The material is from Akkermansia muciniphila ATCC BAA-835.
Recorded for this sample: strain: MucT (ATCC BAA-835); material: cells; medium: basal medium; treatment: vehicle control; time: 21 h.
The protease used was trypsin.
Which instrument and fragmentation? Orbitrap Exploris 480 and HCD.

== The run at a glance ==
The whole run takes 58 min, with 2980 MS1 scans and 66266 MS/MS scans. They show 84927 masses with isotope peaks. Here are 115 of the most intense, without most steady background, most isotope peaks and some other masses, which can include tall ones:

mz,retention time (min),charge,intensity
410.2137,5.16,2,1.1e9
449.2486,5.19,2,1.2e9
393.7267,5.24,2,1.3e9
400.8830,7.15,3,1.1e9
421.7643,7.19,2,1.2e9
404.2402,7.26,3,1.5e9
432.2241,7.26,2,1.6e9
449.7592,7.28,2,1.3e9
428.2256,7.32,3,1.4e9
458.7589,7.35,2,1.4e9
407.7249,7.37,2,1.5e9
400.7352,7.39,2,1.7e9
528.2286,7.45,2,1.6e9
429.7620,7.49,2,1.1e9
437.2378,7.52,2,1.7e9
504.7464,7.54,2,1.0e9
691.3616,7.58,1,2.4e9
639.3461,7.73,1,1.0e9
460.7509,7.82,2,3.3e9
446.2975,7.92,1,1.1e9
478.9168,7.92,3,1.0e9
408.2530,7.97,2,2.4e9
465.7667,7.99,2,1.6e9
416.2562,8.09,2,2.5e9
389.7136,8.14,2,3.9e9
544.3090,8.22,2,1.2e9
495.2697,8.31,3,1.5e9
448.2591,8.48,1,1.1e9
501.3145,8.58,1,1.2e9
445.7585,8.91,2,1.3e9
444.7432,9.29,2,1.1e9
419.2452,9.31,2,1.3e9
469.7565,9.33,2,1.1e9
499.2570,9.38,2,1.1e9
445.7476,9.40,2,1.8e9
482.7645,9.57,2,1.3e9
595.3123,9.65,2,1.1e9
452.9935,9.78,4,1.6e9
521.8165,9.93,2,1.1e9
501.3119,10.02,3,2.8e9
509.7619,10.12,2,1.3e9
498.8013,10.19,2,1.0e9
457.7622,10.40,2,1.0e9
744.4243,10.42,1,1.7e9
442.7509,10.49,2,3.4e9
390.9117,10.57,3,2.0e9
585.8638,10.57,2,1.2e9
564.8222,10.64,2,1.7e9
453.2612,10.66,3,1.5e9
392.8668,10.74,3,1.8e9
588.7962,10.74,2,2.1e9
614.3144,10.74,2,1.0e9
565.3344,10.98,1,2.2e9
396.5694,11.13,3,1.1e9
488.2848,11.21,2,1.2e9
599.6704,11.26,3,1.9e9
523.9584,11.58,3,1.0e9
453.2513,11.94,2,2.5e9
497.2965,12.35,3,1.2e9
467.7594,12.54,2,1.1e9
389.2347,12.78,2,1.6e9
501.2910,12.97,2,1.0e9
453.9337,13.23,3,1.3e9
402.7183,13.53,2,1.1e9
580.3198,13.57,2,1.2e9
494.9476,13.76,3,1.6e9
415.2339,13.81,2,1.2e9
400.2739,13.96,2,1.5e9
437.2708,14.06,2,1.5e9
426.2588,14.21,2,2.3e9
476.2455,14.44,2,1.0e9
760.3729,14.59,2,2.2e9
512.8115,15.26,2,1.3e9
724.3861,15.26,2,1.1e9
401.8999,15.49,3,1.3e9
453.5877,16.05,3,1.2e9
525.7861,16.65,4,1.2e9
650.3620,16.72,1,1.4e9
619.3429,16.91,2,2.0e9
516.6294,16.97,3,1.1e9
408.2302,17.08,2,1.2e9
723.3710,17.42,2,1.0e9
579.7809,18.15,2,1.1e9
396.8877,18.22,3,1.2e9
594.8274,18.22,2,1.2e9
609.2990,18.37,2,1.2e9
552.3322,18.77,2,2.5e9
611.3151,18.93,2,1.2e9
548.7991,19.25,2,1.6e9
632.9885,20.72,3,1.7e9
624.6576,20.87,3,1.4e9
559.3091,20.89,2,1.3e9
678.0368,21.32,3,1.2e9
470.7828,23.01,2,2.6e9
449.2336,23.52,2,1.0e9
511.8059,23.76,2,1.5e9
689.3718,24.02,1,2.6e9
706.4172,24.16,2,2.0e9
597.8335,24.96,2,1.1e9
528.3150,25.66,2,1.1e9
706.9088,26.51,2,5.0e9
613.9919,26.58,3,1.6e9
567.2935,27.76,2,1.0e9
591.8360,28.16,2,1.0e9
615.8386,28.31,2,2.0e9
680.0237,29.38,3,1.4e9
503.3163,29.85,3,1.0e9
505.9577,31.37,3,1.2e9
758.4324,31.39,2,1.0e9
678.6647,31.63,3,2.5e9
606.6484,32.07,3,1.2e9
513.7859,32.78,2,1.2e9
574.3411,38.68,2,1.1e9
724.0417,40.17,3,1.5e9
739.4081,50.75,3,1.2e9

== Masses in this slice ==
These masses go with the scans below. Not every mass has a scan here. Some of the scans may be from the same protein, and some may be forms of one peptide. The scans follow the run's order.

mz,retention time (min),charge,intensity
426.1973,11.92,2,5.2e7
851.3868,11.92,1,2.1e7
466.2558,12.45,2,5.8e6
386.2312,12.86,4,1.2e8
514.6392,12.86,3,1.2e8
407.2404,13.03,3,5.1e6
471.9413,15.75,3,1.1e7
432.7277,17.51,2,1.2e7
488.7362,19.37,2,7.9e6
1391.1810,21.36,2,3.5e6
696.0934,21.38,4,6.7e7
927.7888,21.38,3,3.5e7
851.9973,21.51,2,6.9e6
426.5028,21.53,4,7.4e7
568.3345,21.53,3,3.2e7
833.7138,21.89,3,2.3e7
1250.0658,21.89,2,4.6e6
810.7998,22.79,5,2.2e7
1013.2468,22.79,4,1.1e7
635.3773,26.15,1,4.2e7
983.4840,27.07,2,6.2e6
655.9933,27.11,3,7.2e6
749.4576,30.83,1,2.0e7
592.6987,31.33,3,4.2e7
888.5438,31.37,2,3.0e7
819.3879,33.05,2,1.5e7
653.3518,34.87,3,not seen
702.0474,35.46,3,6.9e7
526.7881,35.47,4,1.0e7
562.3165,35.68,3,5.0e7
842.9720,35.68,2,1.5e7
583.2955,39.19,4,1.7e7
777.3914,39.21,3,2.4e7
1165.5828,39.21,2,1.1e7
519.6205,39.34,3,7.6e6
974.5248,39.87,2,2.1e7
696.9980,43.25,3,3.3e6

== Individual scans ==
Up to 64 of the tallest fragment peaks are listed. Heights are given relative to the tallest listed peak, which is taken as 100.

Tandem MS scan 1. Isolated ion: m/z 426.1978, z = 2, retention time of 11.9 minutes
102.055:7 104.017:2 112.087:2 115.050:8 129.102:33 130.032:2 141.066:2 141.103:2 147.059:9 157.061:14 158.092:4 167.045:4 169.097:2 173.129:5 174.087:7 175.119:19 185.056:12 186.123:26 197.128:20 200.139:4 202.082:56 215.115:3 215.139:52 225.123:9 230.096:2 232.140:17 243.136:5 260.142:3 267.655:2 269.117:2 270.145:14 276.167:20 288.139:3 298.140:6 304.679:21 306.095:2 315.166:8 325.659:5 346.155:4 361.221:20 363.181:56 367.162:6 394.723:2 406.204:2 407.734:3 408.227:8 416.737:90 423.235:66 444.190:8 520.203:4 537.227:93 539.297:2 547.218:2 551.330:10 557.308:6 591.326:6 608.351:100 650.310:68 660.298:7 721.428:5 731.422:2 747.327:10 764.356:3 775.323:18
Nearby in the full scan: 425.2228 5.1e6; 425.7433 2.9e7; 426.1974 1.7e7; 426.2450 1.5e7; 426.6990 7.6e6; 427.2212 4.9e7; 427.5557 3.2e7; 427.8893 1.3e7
Ion assignments: 175.119: y(1)+ | 232.140: y(2)+ | 363.181: y(3)+ | 537.227: y(4)+ | 269.117: y(4)++ | 650.310: y(5)+ | 325.659: y(5)++ | 764.356: y(6)+ | 202.082: b(2)+ | 315.166: b(3)+ | 158.092: y(1)-NH3+ | 215.115: y(2)-NH3+ | 346.155: y(3)-NH3+ | 520.203: y(4)-NH3+ | 747.327: y(6)-NH3+ | 185.056: b(2)-NH3+ | 298.140: b(3)-NH3+ | 174.087: a(2)+ | 112.087: imm(R-NH3)
ID: SNLC[+71.0371]MGR - 90%
Source protein: Hyalurononglucosaminidase (Amuc_0052, B2ULA9)

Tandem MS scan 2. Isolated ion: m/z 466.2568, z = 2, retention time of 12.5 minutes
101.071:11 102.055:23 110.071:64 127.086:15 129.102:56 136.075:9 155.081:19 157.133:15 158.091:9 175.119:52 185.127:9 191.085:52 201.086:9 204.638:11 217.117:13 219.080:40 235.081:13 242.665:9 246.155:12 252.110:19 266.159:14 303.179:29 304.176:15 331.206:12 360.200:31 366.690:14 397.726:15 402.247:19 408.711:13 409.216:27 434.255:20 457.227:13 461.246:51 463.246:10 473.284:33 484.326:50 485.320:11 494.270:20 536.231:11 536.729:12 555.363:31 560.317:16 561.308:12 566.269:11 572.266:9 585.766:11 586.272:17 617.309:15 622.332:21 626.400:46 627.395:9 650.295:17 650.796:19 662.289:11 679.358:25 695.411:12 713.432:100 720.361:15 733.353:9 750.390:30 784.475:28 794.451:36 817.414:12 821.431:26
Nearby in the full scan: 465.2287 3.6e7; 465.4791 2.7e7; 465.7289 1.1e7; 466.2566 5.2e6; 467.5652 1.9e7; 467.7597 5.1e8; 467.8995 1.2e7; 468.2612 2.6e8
Ion assignments: 175.119: y(1)+ | 484.326: y(4)+ | 242.665: y(4)++ | 555.363: y(5)+ | 626.400: y(6)+ | 713.432: y(7)+ | 784.475: y(8)+ | 219.080: b(2)+ | 158.091: y(1)-NH3+ | 155.081: b(2)-CH4SO+ | 191.085: a(2)+ | 434.255: parent-CH4SO++
ID: M[+15.9949]ASAAPVIR - 99%
Source protein: Hyalurononglucosaminidase (Amuc_0052, B2ULA9)

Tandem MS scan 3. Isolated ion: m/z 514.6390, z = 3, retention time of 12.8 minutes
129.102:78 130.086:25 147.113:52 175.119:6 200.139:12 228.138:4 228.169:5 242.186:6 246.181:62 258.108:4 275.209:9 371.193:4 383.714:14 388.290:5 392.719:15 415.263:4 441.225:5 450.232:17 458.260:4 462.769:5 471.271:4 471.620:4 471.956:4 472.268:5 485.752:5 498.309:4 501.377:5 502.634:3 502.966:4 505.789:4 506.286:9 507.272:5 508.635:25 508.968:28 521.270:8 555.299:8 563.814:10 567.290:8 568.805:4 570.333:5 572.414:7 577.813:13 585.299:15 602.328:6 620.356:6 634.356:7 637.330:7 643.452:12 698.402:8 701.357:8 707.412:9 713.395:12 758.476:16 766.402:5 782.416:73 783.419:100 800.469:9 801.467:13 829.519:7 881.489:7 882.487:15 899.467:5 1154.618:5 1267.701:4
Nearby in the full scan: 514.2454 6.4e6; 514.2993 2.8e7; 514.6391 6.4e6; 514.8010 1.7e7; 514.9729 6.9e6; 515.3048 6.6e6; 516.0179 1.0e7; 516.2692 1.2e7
Ion assignments: 147.113: y(1)+ | 275.209: y(2)+ | 388.290: y(3)+ | 501.377: y(4)+ | 572.414: y(5)+ | 643.452: y(6)+ | 758.476: y(7)+ | 829.519: y(8)+ | 415.263: y(8)++ | 585.299: b(5)+ | 713.395: b(6)+ | 392.719: b(7)++ | 899.467: b(8)+ | 450.232: b(8)++ | 485.752: b(9)++ | 521.270: b(10)++ | 1154.618: b(11)+ | 577.813: b(11)++ | 1267.701: b(12)+ | 634.356: b(12)++ | 698.402: b(13)++ | 129.102: y(1)-H2O+ | 130.086: y(1)-NH3+ | 567.290: b(5)-H2O+ | 383.714: b(7)-H2O++ | 441.225: b(8)-H2O++ | 568.805: b(11)-H2O++ | 508.635: parent-H2O+++ | 508.968: parent-NH3+++ | 258.108: int. ADA | 371.193: int. DAAL
ID: EGRIEKADAALLKK - 99%
Source protein: Hyalurononglucosaminidase (Amuc_0052, B2ULA9)
Likely co-fragmented peptide: NLSRVPDVK, 2+, precursor 514.30. Ions: 246.181: y(2)+ | 458.260: y(4)+ | 471.271: b(4)+ | 570.333: b(5)+ | 782.416: b(7)+ | 800.469: y(7)+ | 881.489: b(8)+

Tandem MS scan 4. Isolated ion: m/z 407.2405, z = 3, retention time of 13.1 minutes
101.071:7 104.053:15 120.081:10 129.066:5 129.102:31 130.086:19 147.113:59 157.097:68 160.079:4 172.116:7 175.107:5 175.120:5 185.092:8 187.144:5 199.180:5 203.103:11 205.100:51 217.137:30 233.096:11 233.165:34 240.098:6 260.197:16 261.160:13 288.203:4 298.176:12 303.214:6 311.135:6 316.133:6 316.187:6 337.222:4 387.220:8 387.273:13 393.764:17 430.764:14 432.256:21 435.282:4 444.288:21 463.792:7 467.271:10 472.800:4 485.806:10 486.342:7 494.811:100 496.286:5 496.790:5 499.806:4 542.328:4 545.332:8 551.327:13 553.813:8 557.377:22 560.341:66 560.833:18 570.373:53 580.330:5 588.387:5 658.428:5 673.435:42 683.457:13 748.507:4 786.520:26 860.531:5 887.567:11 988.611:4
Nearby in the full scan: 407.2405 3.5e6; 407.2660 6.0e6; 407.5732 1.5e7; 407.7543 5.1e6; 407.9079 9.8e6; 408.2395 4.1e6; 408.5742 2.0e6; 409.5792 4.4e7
Ion assignments: 147.113: y(1)+ | 748.507: y(6)+ | 496.790: y(8)++ | 553.813: y(9)++ | 129.102: y(1)-H2O+ | 130.086: y(1)-NH3+ | 860.531: y(7)-NH3+ | 430.764: y(7)-NH3++ | 120.081: imm(F)
ID: INDEFVKVKK - 90%
Source protein: Hyalurononglucosaminidase (Amuc_0052, B2ULA9)

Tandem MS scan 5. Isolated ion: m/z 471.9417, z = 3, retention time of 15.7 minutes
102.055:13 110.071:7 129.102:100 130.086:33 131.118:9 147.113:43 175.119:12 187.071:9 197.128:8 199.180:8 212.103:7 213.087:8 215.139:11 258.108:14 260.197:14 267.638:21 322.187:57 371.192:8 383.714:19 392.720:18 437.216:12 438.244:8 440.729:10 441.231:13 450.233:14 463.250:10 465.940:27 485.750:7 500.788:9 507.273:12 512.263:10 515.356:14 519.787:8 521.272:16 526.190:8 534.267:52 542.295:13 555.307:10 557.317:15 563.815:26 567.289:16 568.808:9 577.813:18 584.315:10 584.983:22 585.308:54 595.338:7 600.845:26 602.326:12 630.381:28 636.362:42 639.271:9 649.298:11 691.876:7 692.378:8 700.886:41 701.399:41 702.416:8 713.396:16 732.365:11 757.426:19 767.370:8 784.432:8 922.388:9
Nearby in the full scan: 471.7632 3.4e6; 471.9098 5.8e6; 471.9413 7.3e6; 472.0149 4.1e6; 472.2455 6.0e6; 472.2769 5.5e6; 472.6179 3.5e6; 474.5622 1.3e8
Relative to scan 3, this peptide measures about 128.09 Da lighter. Shared peaks include scan 3's b(6)+, b(7)++, b(8)++, b(9)++, b(10)++, b(11)++ and y(1)+. Moved by the same mass: that scan's y(3)+ to 260.197 (y(2)+ here), y(6)+ to 515.356 (y(5)+ here), y(7)+ to 630.381 (y(6)+ here).
Ion assignments: 147.113: y(1)+ | 260.197: y(2)+ | 515.356: y(5)+ | 630.381: y(6)+ | 187.071: b(2)+ | 713.396: b(6)+ | 784.432: b(7)+ | 392.720: b(7)++ | 450.233: b(8)++ | 485.750: b(9)++ | 521.272: b(10)++ | 577.813: b(11)++ | 129.102: y(1)-H2O+ | 130.086: y(1)-NH3+ | 438.244: b(4)-H2O+ | 567.289: b(5)-H2O+ | 383.714: b(7)-H2O++ | 441.231: b(8)-H2O++ | 512.263: b(10)-H2O++ | 568.808: b(11)-H2O++ | 102.055: a(1)+ | 465.940: parent-H2O+++ | 258.108: int. ADA | 371.192: int. DAAL
ID: EGRIEKADAALLK - 99%
Source protein: Hyalurononglucosaminidase (Amuc_0052, B2ULA9)
Likely co-fragmented peptide: LKLHDSADPDFR, 3+, precursor 471.91. Ions: 175.119: y(1)+ | 322.187: y(2)+ | 437.216: y(3)+ | 534.267: y(4)+ | 649.298: y(5)+ | 922.388: y(8)+

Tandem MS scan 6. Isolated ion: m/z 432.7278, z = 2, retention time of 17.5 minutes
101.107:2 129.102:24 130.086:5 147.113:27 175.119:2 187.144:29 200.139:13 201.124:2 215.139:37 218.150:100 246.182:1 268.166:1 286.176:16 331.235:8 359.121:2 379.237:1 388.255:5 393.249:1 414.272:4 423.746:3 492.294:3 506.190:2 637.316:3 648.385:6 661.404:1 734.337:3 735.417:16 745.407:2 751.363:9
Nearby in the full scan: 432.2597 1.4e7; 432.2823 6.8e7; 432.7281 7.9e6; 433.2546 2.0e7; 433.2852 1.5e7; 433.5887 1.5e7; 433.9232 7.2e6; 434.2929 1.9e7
Ion assignments: 147.113: y(1)+ | 246.182: y(2)+ | 393.249: y(3)+ | 637.316: y(5)+ | 751.363: y(6)+ | 129.102: y(1)-H2O+ | 130.086: y(1)-NH3+ | 734.337: y(6)-NH3+ | 200.139: a(2)+ | 101.107: imm(K)
ID: INDEFVK - 99%
Source protein: Hyalurononglucosaminidase (Amuc_0052, B2ULA9)

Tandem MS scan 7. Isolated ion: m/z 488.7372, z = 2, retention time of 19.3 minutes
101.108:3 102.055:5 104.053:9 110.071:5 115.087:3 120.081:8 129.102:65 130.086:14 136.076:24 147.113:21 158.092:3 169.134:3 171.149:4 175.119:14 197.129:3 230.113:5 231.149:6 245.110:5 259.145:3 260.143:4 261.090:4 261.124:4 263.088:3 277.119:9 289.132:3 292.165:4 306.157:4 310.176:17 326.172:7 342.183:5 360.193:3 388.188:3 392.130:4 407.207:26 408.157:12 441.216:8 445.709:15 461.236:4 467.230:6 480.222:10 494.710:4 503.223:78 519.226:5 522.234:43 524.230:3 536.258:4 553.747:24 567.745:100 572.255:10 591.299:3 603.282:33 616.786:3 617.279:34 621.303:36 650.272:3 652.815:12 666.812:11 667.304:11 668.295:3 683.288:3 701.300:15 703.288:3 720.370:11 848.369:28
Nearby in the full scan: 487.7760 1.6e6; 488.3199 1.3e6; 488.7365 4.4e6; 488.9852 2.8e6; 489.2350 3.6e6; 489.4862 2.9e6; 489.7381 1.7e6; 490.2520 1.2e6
Ion assignments: 147.113: y(1)+ | 310.176: y(2)+ | 441.216: y(3)+ | 572.255: y(4)+ | 701.300: y(5)+ | 848.369: y(6)+ | 536.258: b(4)+ | 129.102: y(1)-H2O+ | 130.086: y(1)-NH3+ | 292.165: y(2)-H2O+ | 683.288: y(5)-H2O+ | 259.145: b(2)-NH3+ | 388.188: b(3)-NH3+ | 519.226: b(4)-NH3+ | 650.272: b(5)-NH3+ | 101.108: a(1)+ | 480.222: parent-NH3++ | 392.130: int. EMM | 408.157: int. FEM | 102.055: imm(E) | 104.053: imm(M) | 120.081: imm(F) | 136.076: imm(Y)
ID: KFEMMYK - 99%
Source protein: Hyalurononglucosaminidase (Amuc_0052, B2ULA9)

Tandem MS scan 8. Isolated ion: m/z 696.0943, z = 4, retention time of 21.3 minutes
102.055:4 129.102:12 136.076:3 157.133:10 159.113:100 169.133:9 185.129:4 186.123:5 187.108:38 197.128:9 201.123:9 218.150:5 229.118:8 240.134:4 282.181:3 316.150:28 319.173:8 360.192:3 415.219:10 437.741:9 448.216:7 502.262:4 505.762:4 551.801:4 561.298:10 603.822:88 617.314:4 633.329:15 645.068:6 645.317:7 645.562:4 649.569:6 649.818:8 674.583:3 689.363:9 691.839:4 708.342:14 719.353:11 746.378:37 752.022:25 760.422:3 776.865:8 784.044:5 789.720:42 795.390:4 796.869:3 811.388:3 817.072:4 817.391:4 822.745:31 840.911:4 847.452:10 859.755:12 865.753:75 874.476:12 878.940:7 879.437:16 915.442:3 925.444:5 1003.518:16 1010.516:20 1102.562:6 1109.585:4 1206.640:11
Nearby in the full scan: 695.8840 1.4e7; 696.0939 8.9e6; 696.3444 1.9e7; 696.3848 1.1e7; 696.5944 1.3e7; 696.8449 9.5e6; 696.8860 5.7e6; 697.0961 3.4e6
Ion assignments: 319.173: y(3)+ | 448.216: y(4)+ | 561.298: y(5)+ | 689.363: y(6)+ | 746.378: y(7)+ | 874.476: y(8)+ | 437.741: y(8)++ | 1003.518: y(9)+ | 502.262: y(9)++ | 551.801: y(10)++ | 633.329: y(11)++ | 719.353: y(13)++ | 776.865: y(14)++ | 840.911: y(15)++ | 708.342: y(19)+++ | 752.022: y(20)+++ | 789.720: y(21)+++ | 822.745: y(22)+++ | 865.753: y(23)+++ | 649.569: y(23)++++ | 187.108: b(2)+ | 316.150: b(3)+ | 415.219: b(4)+ | 159.113: a(2)+ | 691.839: parent-NH3++++ | 186.123: int. KG | 201.123: int. VE-CO | 229.118: int. VE | 102.055: imm(E) | 136.076: imm(Y) | 649.818: y(23)++++ isotope
ID: SVEVLMGRNDKDGDYVEKGQLEGSR - 99%
Source protein: Hyalurononglucosaminidase (Amuc_0052, B2ULA9)

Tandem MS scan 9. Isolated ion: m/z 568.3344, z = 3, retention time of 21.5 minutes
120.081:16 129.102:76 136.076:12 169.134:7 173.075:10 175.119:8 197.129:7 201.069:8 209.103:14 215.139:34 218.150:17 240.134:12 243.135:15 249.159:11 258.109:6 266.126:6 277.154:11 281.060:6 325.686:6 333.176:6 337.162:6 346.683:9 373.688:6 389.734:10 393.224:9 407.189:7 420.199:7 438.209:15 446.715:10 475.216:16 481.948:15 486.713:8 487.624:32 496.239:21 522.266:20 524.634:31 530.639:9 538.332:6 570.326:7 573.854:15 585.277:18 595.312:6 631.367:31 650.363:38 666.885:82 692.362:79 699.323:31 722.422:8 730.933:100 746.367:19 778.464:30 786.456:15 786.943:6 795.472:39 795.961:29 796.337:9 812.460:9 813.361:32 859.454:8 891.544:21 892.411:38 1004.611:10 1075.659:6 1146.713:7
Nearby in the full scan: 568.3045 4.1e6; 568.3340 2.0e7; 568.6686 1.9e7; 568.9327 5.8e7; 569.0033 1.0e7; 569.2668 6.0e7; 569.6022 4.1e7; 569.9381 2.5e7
Ion assignments: 175.119: y(1)+ | 393.224: y(3)+ | 522.266: y(4)+ | 650.363: y(5)+ | 325.686: y(5)++ | 778.464: y(6)+ | 389.734: y(6)++ | 891.544: y(7)+ | 1075.659: y(9)+ | 538.332: y(9)++ | 1146.713: y(10)+ | 573.854: y(10)++ | 631.367: y(11)++ | 666.885: y(12)++ | 730.933: y(13)++ | 487.624: y(13)+++ | 530.639: y(14)+++ | 243.135: b(2)+ | 812.460: b(8)+ | 722.422: y(13)-NH3++ | 786.456: y(14)-H2O++ | 786.943: y(14)-NH3++ | 215.139: a(2)+ | 258.109: int. ADA | 120.081: imm(F)
ID: IEKADAALLKKEFAR - 99%
Source protein: Hyalurononglucosaminidase (Amuc_0052, B2ULA9)
Likely co-fragmented peptide: AHGATFNNPCPVYDAK, 3+, precursor 568.93. Ions: 209.103: b(2)+ | 218.150: y(2)+ | 266.126: b(3)+ | 333.176: y(3)+ | 337.162: b(4)+ | 438.209: b(5)+ | 496.239: y(4)+ | 585.277: b(6)+ | 595.312: y(5)+ | 692.362: y(6)+ | 699.323: b(7)+ | 813.361: b(8)+

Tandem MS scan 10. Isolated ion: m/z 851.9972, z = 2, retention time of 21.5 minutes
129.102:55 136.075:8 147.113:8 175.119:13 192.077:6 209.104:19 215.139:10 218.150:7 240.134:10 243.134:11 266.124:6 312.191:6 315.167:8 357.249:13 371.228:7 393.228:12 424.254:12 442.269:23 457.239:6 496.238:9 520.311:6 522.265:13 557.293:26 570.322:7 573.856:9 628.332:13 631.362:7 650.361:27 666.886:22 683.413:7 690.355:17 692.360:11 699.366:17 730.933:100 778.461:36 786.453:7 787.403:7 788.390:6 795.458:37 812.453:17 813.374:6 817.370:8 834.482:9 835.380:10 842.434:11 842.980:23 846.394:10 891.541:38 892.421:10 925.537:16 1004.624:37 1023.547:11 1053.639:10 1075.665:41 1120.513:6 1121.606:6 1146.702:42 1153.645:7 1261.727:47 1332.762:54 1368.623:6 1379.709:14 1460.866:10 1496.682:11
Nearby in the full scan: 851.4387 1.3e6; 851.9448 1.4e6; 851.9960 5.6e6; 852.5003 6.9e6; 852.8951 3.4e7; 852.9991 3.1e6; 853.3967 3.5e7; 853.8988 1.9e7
Same neutral mass as scan 9, at another charge and at about the same time. Recurring here: that scan's y(6)+, y(7)+, y(9)+, y(10)+, y(10)++, y(11)++, y(12)++ and y(13)++.
Ion assignments: 175.119: y(1)+ | 393.228: y(3)+ | 522.265: y(4)+ | 650.361: y(5)+ | 778.461: y(6)+ | 891.541: y(7)+ | 1004.624: y(8)+ | 1075.665: y(9)+ | 1146.702: y(10)+ | 573.856: y(10)++ | 1261.727: y(11)+ | 631.362: y(11)++ | 1332.762: y(12)+ | 666.886: y(12)++ | 1460.866: y(13)+ | 730.933: y(13)++ | 795.458: y(14)++ | 243.134: b(2)+ | 371.228: b(3)+ | 442.269: b(4)+ | 557.293: b(5)+ | 628.332: b(6)+ | 699.366: b(7)+ | 812.453: b(8)+ | 925.537: b(9)+ | 1053.639: b(10)+ | 786.453: y(14)-H2O++ | 424.254: b(4)-H2O+ | 215.139: a(2)+ | 315.167: int. KAD
ID: IEKADAALLKKEFAR - 99%
Source protein: Hyalurononglucosaminidase (Amuc_0052, B2ULA9)
Likely co-fragmented peptide: AHGATFNNPCPVYDAK, 2+, precursor 852.90. Ions: 147.113: y(1)+ | 209.104: b(2)+ | 218.150: y(2)+ | 266.124: b(3)+ | 496.238: y(4)+ | 692.360: y(6)+ | 892.421: y(8)+ | 1120.513: y(10)+ | 1368.623: y(12)+ | 1496.682: y(14)+

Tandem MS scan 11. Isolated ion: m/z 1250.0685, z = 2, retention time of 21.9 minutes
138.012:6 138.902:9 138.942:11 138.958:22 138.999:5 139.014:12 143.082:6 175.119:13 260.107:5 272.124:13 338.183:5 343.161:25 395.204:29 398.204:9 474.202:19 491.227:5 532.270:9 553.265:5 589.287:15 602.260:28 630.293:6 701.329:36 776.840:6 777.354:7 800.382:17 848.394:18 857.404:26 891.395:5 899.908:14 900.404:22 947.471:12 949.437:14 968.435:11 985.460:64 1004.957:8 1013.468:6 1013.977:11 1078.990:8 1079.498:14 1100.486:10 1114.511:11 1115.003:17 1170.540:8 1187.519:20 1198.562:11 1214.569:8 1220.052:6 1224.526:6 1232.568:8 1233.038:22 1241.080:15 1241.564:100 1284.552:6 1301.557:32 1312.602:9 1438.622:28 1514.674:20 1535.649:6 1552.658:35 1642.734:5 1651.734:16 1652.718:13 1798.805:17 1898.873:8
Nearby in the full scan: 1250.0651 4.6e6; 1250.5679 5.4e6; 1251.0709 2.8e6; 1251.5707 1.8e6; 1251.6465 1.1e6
Ion assignments: 175.119: y(1)+ | 338.183: y(2)+ | 395.204: y(3)+ | 532.270: y(4)+ | 589.287: y(5)+ | 800.382: y(7)+ | 857.404: y(8)+ | 985.460: y(9)+ | 1100.486: y(10)+ | 1187.519: y(11)+ | 1301.557: y(12)+ | 1438.622: y(13)+ | 1552.658: y(14)+ | 776.840: y(14)++ | 1651.734: y(15)+ | 1798.805: y(16)+ | 899.908: y(16)++ | 949.437: y(17)++ | 1013.468: y(18)++ | 1078.990: y(19)++ | 1114.511: y(20)++ | 143.082: b(2)+ | 272.124: b(3)+ | 343.161: b(4)+ | 474.202: b(5)+ | 602.260: b(6)+ | 701.329: b(7)+ | 848.394: b(8)+ | 947.471: b(9)+ | 1198.562: b(11)+ | 1312.602: b(12)+ | 1514.674: b(14)+ | 1642.734: b(15)+ | 968.435: y(9)-NH3+ | 1284.552: y(12)-NH3+ | 1535.649: y(14)-NH3+ | 891.395: y(16)-NH3++ | 1004.957: y(18)-NH3++ | 1241.564: parent-NH3++ | 260.107: int. MQ | 900.404: y(16)++ isotope | 1013.977: y(18)++ isotope | 1079.498: y(19)++ isotope | 1115.003: y(20)++ isotope
ID: AAEAMQVFVNHNSDQGPNGHGYR - 99%
Source protein: Hyalurononglucosaminidase (Amuc_0052, B2ULA9)

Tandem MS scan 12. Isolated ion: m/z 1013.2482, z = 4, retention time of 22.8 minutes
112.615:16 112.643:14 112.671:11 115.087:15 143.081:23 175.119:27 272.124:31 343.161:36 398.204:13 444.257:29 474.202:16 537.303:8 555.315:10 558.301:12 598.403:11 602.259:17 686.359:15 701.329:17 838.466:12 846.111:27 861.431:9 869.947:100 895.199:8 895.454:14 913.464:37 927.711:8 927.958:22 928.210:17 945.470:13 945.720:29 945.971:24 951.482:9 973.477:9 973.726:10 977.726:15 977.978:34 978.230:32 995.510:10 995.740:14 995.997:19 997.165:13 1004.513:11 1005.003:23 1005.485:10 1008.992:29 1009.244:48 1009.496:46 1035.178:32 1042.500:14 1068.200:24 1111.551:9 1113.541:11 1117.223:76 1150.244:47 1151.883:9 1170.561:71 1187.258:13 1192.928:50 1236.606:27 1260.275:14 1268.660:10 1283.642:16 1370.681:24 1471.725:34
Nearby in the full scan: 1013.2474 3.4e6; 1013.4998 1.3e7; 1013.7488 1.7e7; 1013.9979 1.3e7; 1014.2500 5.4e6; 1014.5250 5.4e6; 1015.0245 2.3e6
Relative to scan 11, the neutral mass is about 1550.84 Da heavier. Shared peaks include that scan's b(2)+, b(3)+, b(4)+, b(5)+, b(6)+, b(7)+ and y(1)+.
Ion assignments: 175.119: y(1)+ | 598.403: y(5)+ | 1268.660: y(22)++ | 846.111: y(22)+++ | 913.464: y(24)+++ | 951.482: y(25)+++ | 997.165: y(26)+++ | 1035.178: y(27)+++ | 1068.200: y(28)+++ | 1117.223: y(29)+++ | 1150.244: y(30)+++ | 1192.928: y(31)+++ | 1236.606: y(32)+++ | 1260.275: y(33)+++ | 945.470: y(33)++++ | 977.726: y(34)++++ | 143.081: b(2)+ | 272.124: b(3)+ | 343.161: b(4)+ | 474.202: b(5)+ | 602.259: b(6)+ | 701.329: b(7)+ | 115.087: a(2)+ | 1008.992: parent-NH3++++ | 945.720: y(33)++++ isotope | 945.971: y(33)++++ 2nd isotope | 977.978: y(34)++++ isotope | 978.230: y(34)++++ 2nd isotope | 1009.244: parent-NH3++++ isotope | 1009.496: parent-NH3++++ 2nd isotope
ID: AAEAMQVFVNHNSDQGPNGHGYRREESVEIEPVVKR - 90%
Source protein: Hyalurononglucosaminidase (Amuc_0052, B2ULA9)

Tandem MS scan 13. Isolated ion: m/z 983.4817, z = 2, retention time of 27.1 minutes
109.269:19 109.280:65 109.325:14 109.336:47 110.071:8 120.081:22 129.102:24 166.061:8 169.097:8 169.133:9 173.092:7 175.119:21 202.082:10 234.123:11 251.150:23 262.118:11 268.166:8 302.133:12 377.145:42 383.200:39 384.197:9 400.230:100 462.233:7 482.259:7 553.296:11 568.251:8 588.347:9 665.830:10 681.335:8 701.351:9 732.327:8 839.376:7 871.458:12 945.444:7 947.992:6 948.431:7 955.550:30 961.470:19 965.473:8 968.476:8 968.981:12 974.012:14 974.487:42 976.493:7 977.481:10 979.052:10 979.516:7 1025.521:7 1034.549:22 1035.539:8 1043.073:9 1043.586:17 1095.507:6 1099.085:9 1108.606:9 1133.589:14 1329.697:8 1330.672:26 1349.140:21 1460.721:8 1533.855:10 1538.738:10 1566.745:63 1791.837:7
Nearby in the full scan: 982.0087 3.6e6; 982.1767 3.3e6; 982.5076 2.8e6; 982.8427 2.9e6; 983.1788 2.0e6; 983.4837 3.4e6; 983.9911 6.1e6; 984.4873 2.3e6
Ion assignments: 175.119: y(1)+ | 400.230: y(4)+ | 701.351: y(7)+ | 871.458: y(9)+ | 1133.589: y(11)+ | 202.082: b(2)+ | 1095.507: b(9)+ | 1566.745: b(14)+ | 1791.837: b(17)+ | 383.200: y(4)-NH3+ | 1329.697: y(13)-NH3+ | 1460.721: y(14)-NH3+ | 568.251: b(10)-NH3++ | 1538.738: a(14)+ | 974.487: parent-H2O++ | 302.133: int. ATE
ID: SNLC[+71.0371]MGRVYGLATEPGAR - 40%
Source protein: Hyalurononglucosaminidase (Amuc_0052, B2ULA9), if the peptide is right

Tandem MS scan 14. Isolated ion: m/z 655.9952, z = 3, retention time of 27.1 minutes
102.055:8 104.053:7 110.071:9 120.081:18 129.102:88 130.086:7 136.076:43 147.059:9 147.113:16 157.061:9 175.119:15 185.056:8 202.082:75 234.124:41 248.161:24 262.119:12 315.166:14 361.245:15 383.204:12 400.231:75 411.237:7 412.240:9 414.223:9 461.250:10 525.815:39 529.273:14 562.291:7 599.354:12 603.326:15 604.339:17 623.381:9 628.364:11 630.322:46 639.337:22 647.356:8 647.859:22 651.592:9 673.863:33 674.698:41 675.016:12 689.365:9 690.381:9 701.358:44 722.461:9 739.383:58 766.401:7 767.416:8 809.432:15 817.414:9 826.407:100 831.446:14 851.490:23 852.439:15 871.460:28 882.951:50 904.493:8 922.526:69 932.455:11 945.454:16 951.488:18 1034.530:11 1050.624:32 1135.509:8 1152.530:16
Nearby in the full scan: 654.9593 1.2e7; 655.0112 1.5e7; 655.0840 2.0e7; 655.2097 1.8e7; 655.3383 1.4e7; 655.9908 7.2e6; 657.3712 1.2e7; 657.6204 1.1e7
Compared with scan 1, this peptide measures about 1114.58 Da heavier. The peaks in common include scan 1's b(2)+, b(3)+ and y(1)+. Shifted by that mass, divided by the ion's charge: that scan's y(4)++ to 826.407 (y(15)++ here), y(5)++ to 882.951 (y(16)++ here).
Ion assignments: 175.119: y(1)+ | 400.231: y(4)+ | 529.273: y(5)+ | 630.322: y(6)+ | 701.358: y(7)+ | 871.460: y(9)+ | 1034.530: y(10)+ | 673.863: y(13)++ | 739.383: y(14)++ | 826.407: y(15)++ | 882.951: y(16)++ | 202.082: b(2)+ | 315.166: b(3)+ | 1152.530: b(10)+ | 383.204: y(4)-NH3+ | 185.056: b(2)-NH3+ | 1135.509: b(10)-NH3+ | 102.055: imm(E) | 104.053: imm(M) | 136.076: imm(Y)
ID: SNLC[+71.0371]MGRVYGLATEPGAR - 90%
Source protein: Hyalurononglucosaminidase (Amuc_0052, B2ULA9)

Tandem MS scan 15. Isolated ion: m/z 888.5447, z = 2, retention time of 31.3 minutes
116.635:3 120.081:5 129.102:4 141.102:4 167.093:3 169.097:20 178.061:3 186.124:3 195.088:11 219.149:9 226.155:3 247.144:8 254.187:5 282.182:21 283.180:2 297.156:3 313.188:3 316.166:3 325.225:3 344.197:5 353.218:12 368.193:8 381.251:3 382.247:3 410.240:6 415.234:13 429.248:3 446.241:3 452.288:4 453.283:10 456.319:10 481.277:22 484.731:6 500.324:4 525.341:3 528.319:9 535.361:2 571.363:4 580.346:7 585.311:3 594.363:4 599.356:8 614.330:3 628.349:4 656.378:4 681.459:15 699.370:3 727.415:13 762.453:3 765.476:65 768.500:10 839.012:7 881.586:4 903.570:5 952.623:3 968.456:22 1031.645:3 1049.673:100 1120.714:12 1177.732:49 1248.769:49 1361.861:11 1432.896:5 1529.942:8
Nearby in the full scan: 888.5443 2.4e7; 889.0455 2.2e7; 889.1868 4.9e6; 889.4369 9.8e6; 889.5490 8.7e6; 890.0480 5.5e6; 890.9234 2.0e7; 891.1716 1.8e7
Ion assignments: 456.319: y(4)+ | 768.500: y(7)+ | 881.586: y(8)+ | 952.623: y(9)+ | 1049.673: y(10)+ | 525.341: y(10)++ | 1120.714: y(11)+ | 1177.732: y(12)+ | 1248.769: y(13)+ | 1361.861: y(14)+ | 1432.896: y(15)+ | 1529.942: y(16)+ | 765.476: y(16)++ | 839.012: y(17)++ | 247.144: b(2)+ | 344.197: b(3)+ | 415.234: b(4)+ | 528.319: b(5)+ | 599.356: b(6)+ | 656.378: b(7)+ | 727.415: b(8)+ | 129.102: y(1)-H2O+ | 219.149: a(2)+ | 500.324: a(5)+ | 571.363: a(6)+ | 141.102: int. PA-CO | 169.097: int. PA | 226.155: int. PK | 282.182: int. PAI | 297.156: int. AGAP | 313.188: int. SPK | 316.166: int. FPA | 353.218: int. PAIA | 410.240: int. SPKP | 429.248: int. FPAI | 481.277: int. PAIAGA | 535.361: int. PKPLV | 594.363: int. PALSPK | 120.081: imm(F)
ID: VFPAIAGAPALSPKPLVK - 99%
Source protein: Hyalurononglucosaminidase (Amuc_0052, B2ULA9)

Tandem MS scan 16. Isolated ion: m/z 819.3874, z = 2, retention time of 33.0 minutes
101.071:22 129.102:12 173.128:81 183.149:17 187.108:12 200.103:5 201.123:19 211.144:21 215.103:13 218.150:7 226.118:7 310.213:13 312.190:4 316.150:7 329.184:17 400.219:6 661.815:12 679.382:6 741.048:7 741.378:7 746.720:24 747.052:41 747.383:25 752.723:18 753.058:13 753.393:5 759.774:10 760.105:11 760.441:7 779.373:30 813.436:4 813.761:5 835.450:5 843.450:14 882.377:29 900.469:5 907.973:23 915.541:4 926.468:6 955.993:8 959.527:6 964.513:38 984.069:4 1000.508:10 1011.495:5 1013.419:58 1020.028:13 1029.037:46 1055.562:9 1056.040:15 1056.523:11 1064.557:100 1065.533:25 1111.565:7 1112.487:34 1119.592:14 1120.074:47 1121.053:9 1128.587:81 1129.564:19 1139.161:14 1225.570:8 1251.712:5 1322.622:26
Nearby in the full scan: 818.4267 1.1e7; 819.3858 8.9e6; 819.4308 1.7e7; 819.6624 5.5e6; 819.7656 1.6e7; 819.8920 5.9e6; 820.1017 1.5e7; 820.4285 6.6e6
Ion assignments: 779.373: y(6)+ | 882.377: y(7)+ | 1013.419: y(8)+ | 1112.487: y(9)+ | 1225.570: y(10)+ | 1322.622: y(11)+ | 661.815: y(11)++ | 215.103: b(2)+ | 316.150: b(3)+ | 187.108: a(2)+
ID: DVTPLVMCPTEYNR - 99%
Source protein: Hyalurononglucosaminidase (Amuc_0052, B2ULA9)

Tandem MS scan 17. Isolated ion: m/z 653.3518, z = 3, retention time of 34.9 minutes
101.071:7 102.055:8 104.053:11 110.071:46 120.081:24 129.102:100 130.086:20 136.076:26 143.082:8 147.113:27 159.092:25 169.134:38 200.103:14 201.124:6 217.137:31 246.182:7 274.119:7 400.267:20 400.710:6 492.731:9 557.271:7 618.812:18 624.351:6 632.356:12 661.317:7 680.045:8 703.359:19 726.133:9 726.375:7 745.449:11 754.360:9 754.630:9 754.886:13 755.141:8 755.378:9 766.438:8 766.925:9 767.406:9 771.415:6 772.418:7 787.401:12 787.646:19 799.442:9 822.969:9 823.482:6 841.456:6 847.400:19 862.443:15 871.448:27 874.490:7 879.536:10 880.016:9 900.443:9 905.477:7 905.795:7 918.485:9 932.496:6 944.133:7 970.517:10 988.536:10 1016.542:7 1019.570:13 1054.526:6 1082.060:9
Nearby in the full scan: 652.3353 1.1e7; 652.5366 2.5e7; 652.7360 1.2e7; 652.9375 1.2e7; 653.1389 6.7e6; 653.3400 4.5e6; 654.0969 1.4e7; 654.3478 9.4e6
Ion assignments: 147.113: y(1)+ | 745.449: y(7)+ | 874.490: y(8)+ | 988.536: y(9)+ | 703.359: b(7)+ | 400.710: b(8)++ | 871.448: b(9)+ | 970.517: b(10)+ | 129.102: y(1)-H2O+ | 130.086: y(1)-NH3+ | 102.055: imm(E) | 104.053: imm(M)
ID: TGSRVMAPAVNELADIVSK - 90%
Source protein: Hyalurononglucosaminidase (Amuc_0052, B2ULA9)

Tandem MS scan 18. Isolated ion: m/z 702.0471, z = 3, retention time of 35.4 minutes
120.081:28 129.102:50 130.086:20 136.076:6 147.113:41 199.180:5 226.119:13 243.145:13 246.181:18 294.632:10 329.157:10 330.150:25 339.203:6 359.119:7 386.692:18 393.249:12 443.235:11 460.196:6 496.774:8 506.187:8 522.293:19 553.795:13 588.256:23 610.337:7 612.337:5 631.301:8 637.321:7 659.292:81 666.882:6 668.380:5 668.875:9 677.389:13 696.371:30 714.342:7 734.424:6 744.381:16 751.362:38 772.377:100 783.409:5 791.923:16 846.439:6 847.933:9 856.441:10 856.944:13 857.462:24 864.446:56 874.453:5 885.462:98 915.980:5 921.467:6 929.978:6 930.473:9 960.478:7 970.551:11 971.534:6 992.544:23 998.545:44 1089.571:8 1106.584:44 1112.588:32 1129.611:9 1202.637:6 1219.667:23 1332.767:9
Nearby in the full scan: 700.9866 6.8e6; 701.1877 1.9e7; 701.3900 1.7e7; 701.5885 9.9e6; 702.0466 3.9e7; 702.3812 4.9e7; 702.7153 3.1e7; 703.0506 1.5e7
Against scan 6, this peptide measures about 1239.68 Da heavier. Shared peaks include that scan's y(1)+, y(2)+, y(3)+, y(5)+ and y(6)+.
Ion assignments: 147.113: y(1)+ | 246.181: y(2)+ | 393.249: y(3)+ | 522.293: y(4)+ | 637.321: y(5)+ | 751.362: y(6)+ | 864.446: y(7)+ | 992.544: y(8)+ | 496.774: y(8)++ | 1106.584: y(9)+ | 553.795: y(9)++ | 1219.667: y(10)+ | 610.337: y(10)++ | 666.882: y(11)++ | 329.157: b(3)+ | 460.196: b(4)+ | 588.256: b(5)+ | 294.632: b(5)++ | 659.292: b(6)+ | 330.150: b(6)++ | 772.377: b(7)+ | 386.692: b(7)++ | 885.462: b(8)+ | 443.235: b(8)++ | 998.545: b(9)+ | 1112.588: b(10)+ | 677.389: b(12)++ | 791.923: b(14)++ | 856.441: b(15)++ | 929.978: b(16)++ | 129.102: y(1)-H2O+ | 130.086: y(1)-NH3+ | 846.439: y(7)-H2O+ | 1202.637: y(10)-NH3+ | 612.337: b(11)-NH3++ | 668.380: b(12)-H2O++ | 668.875: b(12)-NH3++ | 783.409: b(14)-NH3++ | 847.933: b(15)-NH3++ | 921.467: b(16)-NH3++ | 631.301: a(6)+ | 744.381: a(7)+ | 857.462: a(8)+ | 970.551: a(9)+ | 696.371: parent-NH3+++ | 243.145: int. NK | 359.119: int. NDE | 506.187: int. NDEF | 120.081: imm(F) | 856.944: b(15)++ isotope | 930.473: b(16)++ isotope
ID: RGDMQALLLNKINDEFVK - 99%
Source protein: Hyalurononglucosaminidase (Amuc_0052, B2ULA9)

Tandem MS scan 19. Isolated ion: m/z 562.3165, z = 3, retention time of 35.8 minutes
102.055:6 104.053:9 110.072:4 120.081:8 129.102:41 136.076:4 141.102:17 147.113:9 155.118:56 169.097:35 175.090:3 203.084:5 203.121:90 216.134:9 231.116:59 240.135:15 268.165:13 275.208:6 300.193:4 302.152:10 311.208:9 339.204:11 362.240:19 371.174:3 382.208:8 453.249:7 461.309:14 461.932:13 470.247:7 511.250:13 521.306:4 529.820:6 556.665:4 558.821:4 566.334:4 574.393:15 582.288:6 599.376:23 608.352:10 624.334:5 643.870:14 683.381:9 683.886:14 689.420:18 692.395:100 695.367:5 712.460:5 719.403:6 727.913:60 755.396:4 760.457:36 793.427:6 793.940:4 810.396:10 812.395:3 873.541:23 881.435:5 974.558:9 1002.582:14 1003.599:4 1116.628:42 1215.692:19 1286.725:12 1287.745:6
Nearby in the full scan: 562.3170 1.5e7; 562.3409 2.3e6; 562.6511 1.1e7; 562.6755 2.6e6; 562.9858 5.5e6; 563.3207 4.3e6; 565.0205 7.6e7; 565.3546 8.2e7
Ion assignments: 147.113: y(1)+ | 275.208: y(2)+ | 362.240: y(3)+ | 461.309: y(4)+ | 574.393: y(5)+ | 689.420: y(6)+ | 760.457: y(7)+ | 873.541: y(8)+ | 1002.582: y(9)+ | 1116.628: y(10)+ | 558.821: y(10)++ | 1215.692: y(11)+ | 608.352: y(11)++ | 1286.725: y(12)+ | 643.870: y(12)++ | 692.395: y(13)++ | 461.932: y(13)+++ | 727.913: y(14)++ | 793.427: y(15)++ | 231.116: b(2)+ | 302.152: b(3)+ | 470.247: b(5)+ | 812.395: b(8)+ | 129.102: y(1)-H2O+ | 683.886: y(13)-NH3++ | 719.403: y(14)-NH3++ | 203.121: a(2)+ | 141.102: int. AP-CO | 169.097: int. AP | 175.090: int. MA-CO | 203.084: int. MA | 216.134: int. SK | 240.135: int. APA | 268.165: int. PAV | 300.193: int. IVS | 339.204: int. APAV | 371.174: int. MAPA | 382.208: int. PAVN | 511.250: int. PAVNE | 624.334: int. PAVNEL | 102.055: imm(E) | 104.053: imm(M)
ID: VMAPAVNELADIVSKK - 99%
Source protein: Hyalurononglucosaminidase (Amuc_0052, B2ULA9)

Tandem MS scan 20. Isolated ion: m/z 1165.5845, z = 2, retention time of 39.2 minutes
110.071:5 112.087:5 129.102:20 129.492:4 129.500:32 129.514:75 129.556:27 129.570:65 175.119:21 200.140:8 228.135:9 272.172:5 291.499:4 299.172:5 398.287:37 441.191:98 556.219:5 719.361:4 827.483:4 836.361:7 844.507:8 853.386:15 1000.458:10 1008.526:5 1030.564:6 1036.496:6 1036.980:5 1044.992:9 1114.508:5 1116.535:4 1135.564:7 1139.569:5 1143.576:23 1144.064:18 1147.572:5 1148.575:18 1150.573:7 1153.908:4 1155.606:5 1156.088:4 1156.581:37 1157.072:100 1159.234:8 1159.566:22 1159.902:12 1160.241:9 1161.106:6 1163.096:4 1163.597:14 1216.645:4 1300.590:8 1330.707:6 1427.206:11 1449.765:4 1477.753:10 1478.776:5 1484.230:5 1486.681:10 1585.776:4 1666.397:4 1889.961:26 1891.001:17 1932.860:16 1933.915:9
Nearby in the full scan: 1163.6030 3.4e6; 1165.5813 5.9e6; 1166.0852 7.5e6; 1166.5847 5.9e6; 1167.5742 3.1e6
Ion assignments: 175.119: y(1)+ | 441.191: y(3)+ | 556.219: y(4)+ | 853.386: y(7)+ | 1000.458: y(8)+ | 1114.508: y(9)+ | 1300.590: y(10)+ | 1486.681: y(11)+ | 1932.860: y(15)+ | 1044.992: y(16)++ | 398.287: b(3)+ | 844.507: b(7)+ | 1030.564: b(8)+ | 1216.645: b(9)+ | 1330.707: b(10)+ | 1477.753: b(11)+ | 1889.961: b(15)+ | 836.361: y(7)-NH3+ | 1036.496: y(16)-NH3++ | 827.483: b(7)-NH3+ | 1156.581: parent-H2O++ | 1157.072: parent-NH3++ | 112.087: imm(R-NH3)
ID: IKRPSYVWWNFPVTDYCR - 99%
Source protein: Hyalurononglucosaminidase (Amuc_0052, B2ULA9)

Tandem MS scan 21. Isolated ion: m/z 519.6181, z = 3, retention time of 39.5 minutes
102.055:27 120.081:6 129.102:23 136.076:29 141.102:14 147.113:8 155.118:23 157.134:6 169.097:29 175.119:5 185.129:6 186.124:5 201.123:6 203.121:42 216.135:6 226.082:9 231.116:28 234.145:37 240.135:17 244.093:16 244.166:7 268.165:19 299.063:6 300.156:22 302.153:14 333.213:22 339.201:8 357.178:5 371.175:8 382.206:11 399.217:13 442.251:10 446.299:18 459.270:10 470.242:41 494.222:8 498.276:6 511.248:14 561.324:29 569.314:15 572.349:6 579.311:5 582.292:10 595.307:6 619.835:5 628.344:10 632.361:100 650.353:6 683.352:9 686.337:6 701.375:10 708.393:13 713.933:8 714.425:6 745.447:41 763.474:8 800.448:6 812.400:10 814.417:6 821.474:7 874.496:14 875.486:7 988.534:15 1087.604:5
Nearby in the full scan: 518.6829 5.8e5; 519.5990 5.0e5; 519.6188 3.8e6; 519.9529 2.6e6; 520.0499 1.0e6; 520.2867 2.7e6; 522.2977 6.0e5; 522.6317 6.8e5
Against scan 19, the neutral mass is about 128.10 Da lighter. The peaks in common include scan 19's b(2)+, b(3)+, b(5)+, b(8)+ and y(1)+. Shifted by that mass: that scan's y(3)+ to 234.145 (y(2)+ here), y(4)+ to 333.213 (y(3)+ here), y(5)+ to 446.299 (y(4)+ here), y(6)+ to 561.324 (y(5)+ here), y(7)+ to 632.361 (y(6)+ here).
Ion assignments: 147.113: y(1)+ | 234.145: y(2)+ | 333.213: y(3)+ | 446.299: y(4)+ | 561.324: y(5)+ | 632.361: y(6)+ | 745.447: y(7)+ | 874.496: y(8)+ | 988.534: y(9)+ | 1087.604: y(10)+ | 628.344: y(12)++ | 231.116: b(2)+ | 302.153: b(3)+ | 470.242: b(5)+ | 569.314: b(6)+ | 683.352: b(7)+ | 812.400: b(8)+ | 129.102: y(1)-H2O+ | 216.135: y(2)-H2O+ | 619.835: y(12)-NH3++ | 203.121: a(2)+ | 442.251: a(5)+ | 141.102: int. AP-CO | 157.134: int. LA-CO | 169.097: int. AP | 185.129: int. LA | 226.082: int. NE-H2O | 240.135: int. APA | 244.093: int. NE | 268.165: int. PAV | 300.156: int. LAD | 339.201: int. APAV | 357.178: int. NEL | 371.175: int. MAPA | 382.206: int. PAVN | 511.248: int. PAVNE | 102.055: imm(E)
ID: VMAPAVNELADIVSK - 99%
Source protein: Hyalurononglucosaminidase (Amuc_0052, B2ULA9)

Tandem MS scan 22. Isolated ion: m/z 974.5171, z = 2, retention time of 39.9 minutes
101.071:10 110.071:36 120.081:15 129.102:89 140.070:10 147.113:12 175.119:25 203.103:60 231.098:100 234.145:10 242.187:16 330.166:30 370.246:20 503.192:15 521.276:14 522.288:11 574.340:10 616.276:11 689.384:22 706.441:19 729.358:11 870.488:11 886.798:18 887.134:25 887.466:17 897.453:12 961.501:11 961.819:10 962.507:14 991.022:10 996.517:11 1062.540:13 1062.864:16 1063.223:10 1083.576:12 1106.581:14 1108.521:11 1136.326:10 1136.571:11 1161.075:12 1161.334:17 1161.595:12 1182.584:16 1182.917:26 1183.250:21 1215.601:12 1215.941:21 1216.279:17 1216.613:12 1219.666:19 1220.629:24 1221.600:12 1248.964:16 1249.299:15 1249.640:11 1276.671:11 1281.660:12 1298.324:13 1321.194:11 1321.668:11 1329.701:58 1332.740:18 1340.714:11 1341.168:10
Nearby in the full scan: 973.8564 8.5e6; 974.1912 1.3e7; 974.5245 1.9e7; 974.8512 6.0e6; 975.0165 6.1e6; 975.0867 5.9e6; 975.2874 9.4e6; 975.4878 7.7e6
Relative to scan 18, this peptide measures about 156.10 Da lighter. Shared peaks include that scan's y(1)+, y(4)+, y(9)+ and y(10)+. Shifted by that mass: scan 18's b(6)+ to 503.192 (b(5)+ here), b(7)+ to 616.276 (b(6)+ here), b(8)+ to 729.358 (b(7)+ here).
Ion assignments: 147.113: y(1)+ | 522.288: y(4)+ | 1106.581: y(9)+ | 1219.666: y(10)+ | 1332.740: y(11)+ | 503.192: b(5)+ | 616.276: b(6)+ | 729.358: b(7)+ | 129.102: y(1)-H2O+ | 101.071: imm(Q) | 120.081: imm(F)
ID: GDMQALLLNKINDEFVK - 90%
Source protein: Hyalurononglucosaminidase (Amuc_0052, B2ULA9)

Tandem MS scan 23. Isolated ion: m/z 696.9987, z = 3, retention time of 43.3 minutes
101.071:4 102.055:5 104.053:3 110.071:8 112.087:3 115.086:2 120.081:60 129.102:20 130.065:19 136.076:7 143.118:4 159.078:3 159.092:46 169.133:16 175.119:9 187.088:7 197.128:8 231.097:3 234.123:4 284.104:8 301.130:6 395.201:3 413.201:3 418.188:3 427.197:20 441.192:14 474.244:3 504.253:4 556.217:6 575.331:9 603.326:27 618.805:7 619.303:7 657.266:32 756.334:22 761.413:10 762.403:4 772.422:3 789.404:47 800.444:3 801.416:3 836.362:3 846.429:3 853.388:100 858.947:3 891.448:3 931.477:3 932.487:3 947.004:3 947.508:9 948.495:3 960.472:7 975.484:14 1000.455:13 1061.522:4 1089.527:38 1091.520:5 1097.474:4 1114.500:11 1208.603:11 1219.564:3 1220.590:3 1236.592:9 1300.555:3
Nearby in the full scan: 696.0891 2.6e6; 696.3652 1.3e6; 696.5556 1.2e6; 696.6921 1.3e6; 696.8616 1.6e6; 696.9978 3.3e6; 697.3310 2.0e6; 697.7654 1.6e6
Against scan 20, the neutral mass is about 241.18 Da lighter. The peaks in common include that scan's y(1)+, y(3)+, y(4)+, y(7)+, y(8)+ and y(9)+. Shifted by that mass: scan 20's b(7)+ to 603.326 (b(5)+ here), b(9)+ to 975.484 (b(7)+ here), b(10)+ to 1089.527 (b(8)+ here), b(11)+ to 1236.592 (b(9)+ here).
Ion assignments: 175.119: y(1)+ | 441.192: y(3)+ | 556.217: y(4)+ | 657.266: y(5)+ | 756.334: y(6)+ | 853.388: y(7)+ | 427.197: y(7)++ | 1000.455: y(8)+ | 1114.500: y(9)+ | 504.253: b(4)+ | 603.326: b(5)+ | 789.404: b(6)+ | 395.201: b(6)++ | 975.484: b(7)+ | 1089.527: b(8)+ | 1236.592: b(9)+ | 618.805: b(9)++ | 836.362: y(7)-NH3+ | 418.188: y(7)-H2O++ | 1097.474: y(9)-NH3+ | 1219.564: b(9)-NH3+ | 575.331: a(5)+ | 761.413: a(6)+ | 1208.603: a(9)+ | 169.133: int. PV-CO | 197.128: int. PV | 301.130: int. WN | 413.201: int. PVTD | 112.087: imm(R-NH3) | 120.081: imm(F) | 136.076: imm(Y) | 159.092: imm(W) | 619.303: b(9)++ isotope
ID: RPSYVWWNFPVTDYCR - 99%
Source protein: Hyalurononglucosaminidase (Amuc_0052, B2ULA9)

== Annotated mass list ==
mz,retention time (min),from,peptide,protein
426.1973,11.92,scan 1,SNLC[+71.0371]MGR,Hyalurononglucosaminidase (B2ULA9)
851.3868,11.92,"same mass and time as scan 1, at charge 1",SNLC[+71.0371]MGR,Hyalurononglucosaminidase (B2ULA9)
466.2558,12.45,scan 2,M[+15.9949]ASAAPVIR,Hyalurononglucosaminidase (B2ULA9)
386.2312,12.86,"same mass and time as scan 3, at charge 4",EGRIEKADAALLKK,Hyalurononglucosaminidase (B2ULA9)
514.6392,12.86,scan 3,EGRIEKADAALLKK,Hyalurononglucosaminidase (B2ULA9)
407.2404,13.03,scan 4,INDEFVKVKK,Hyalurononglucosaminidase (B2ULA9)
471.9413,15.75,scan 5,EGRIEKADAALLK,Hyalurononglucosaminidase (B2ULA9)
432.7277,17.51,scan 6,INDEFVK,Hyalurononglucosaminidase (B2ULA9)
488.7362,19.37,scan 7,KFEMMYK,Hyalurononglucosaminidase (B2ULA9)
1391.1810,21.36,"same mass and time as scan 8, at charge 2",SVEVLMGRNDKDGDYVEKGQLEGSR,Hyalurononglucosaminidase (B2ULA9)
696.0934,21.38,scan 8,SVEVLMGRNDKDGDYVEKGQLEGSR,Hyalurononglucosaminidase (B2ULA9)
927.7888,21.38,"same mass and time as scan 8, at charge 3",SVEVLMGRNDKDGDYVEKGQLEGSR,Hyalurononglucosaminidase (B2ULA9)
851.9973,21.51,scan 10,IEKADAALLKKEFAR,Hyalurononglucosaminidase (B2ULA9)
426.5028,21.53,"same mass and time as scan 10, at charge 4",IEKADAALLKKEFAR,Hyalurononglucosaminidase (B2ULA9)
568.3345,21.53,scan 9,IEKADAALLKKEFAR,Hyalurononglucosaminidase (B2ULA9)
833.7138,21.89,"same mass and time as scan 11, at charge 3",AAEAMQVFVNHNSDQGPNGHGYR,Hyalurononglucosaminidase (B2ULA9)
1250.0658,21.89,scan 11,AAEAMQVFVNHNSDQGPNGHGYR,Hyalurononglucosaminidase (B2ULA9)
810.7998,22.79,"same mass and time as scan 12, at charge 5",AAEAMQVFVNHNSDQGPNGHGYRREESVEIEPVVKR,Hyalurononglucosaminidase (B2ULA9)
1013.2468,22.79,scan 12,AAEAMQVFVNHNSDQGPNGHGYRREESVEIEPVVKR,Hyalurononglucosaminidase (B2ULA9)
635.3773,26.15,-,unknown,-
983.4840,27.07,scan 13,SNLC[+71.0371]MGRVYGLATEPGAR (only a guess),"Hyalurononglucosaminidase (B2ULA9), if the peptide is right"
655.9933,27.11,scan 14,SNLC[+71.0371]MGRVYGLATEPGAR,Hyalurononglucosaminidase (B2ULA9)
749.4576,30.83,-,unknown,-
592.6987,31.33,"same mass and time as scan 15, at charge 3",VFPAIAGAPALSPKPLVK,Hyalurononglucosaminidase (B2ULA9)
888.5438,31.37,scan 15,VFPAIAGAPALSPKPLVK,Hyalurononglucosaminidase (B2ULA9)
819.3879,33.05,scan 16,DVTPLVMCPTEYNR,Hyalurononglucosaminidase (B2ULA9)
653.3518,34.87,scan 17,TGSRVMAPAVNELADIVSK,Hyalurononglucosaminidase (B2ULA9)
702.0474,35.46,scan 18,RGDMQALLLNKINDEFVK,Hyalurononglucosaminidase (B2ULA9)
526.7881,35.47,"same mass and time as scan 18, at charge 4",RGDMQALLLNKINDEFVK,Hyalurononglucosaminidase (B2ULA9)
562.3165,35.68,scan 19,VMAPAVNELADIVSKK,Hyalurononglucosaminidase (B2ULA9)
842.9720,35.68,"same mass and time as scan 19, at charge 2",VMAPAVNELADIVSKK,Hyalurononglucosaminidase (B2ULA9)
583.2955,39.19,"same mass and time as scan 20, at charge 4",IKRPSYVWWNFPVTDYCR,Hyalurononglucosaminidase (B2ULA9)
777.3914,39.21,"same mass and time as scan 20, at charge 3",IKRPSYVWWNFPVTDYCR,Hyalurononglucosaminidase (B2ULA9)
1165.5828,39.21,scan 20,IKRPSYVWWNFPVTDYCR,Hyalurononglucosaminidase (B2ULA9)
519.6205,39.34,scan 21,VMAPAVNELADIVSK,Hyalurononglucosaminidase (B2ULA9)
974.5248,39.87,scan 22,GDMQALLLNKINDEFVK,Hyalurononglucosaminidase (B2ULA9)
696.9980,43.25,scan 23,RPSYVWWNFPVTDYCR,Hyalurononglucosaminidase (B2ULA9)

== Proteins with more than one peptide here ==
- Scans 1, 2, 3, 4, 5, 6, 7, 8, 9, 10, 11, 12, 14, 15, 16, 17, 18, 19, 20, 21, 22 and 23: 21 peptides of Hyalurononglucosaminidase (Amuc_0052, B2ULA9). These scans cover residues 223-229, 248-282, 329-364, 415-450, 457-483, 558-595 and 638-662 of its 953 residues. Scan 13 may belong here too.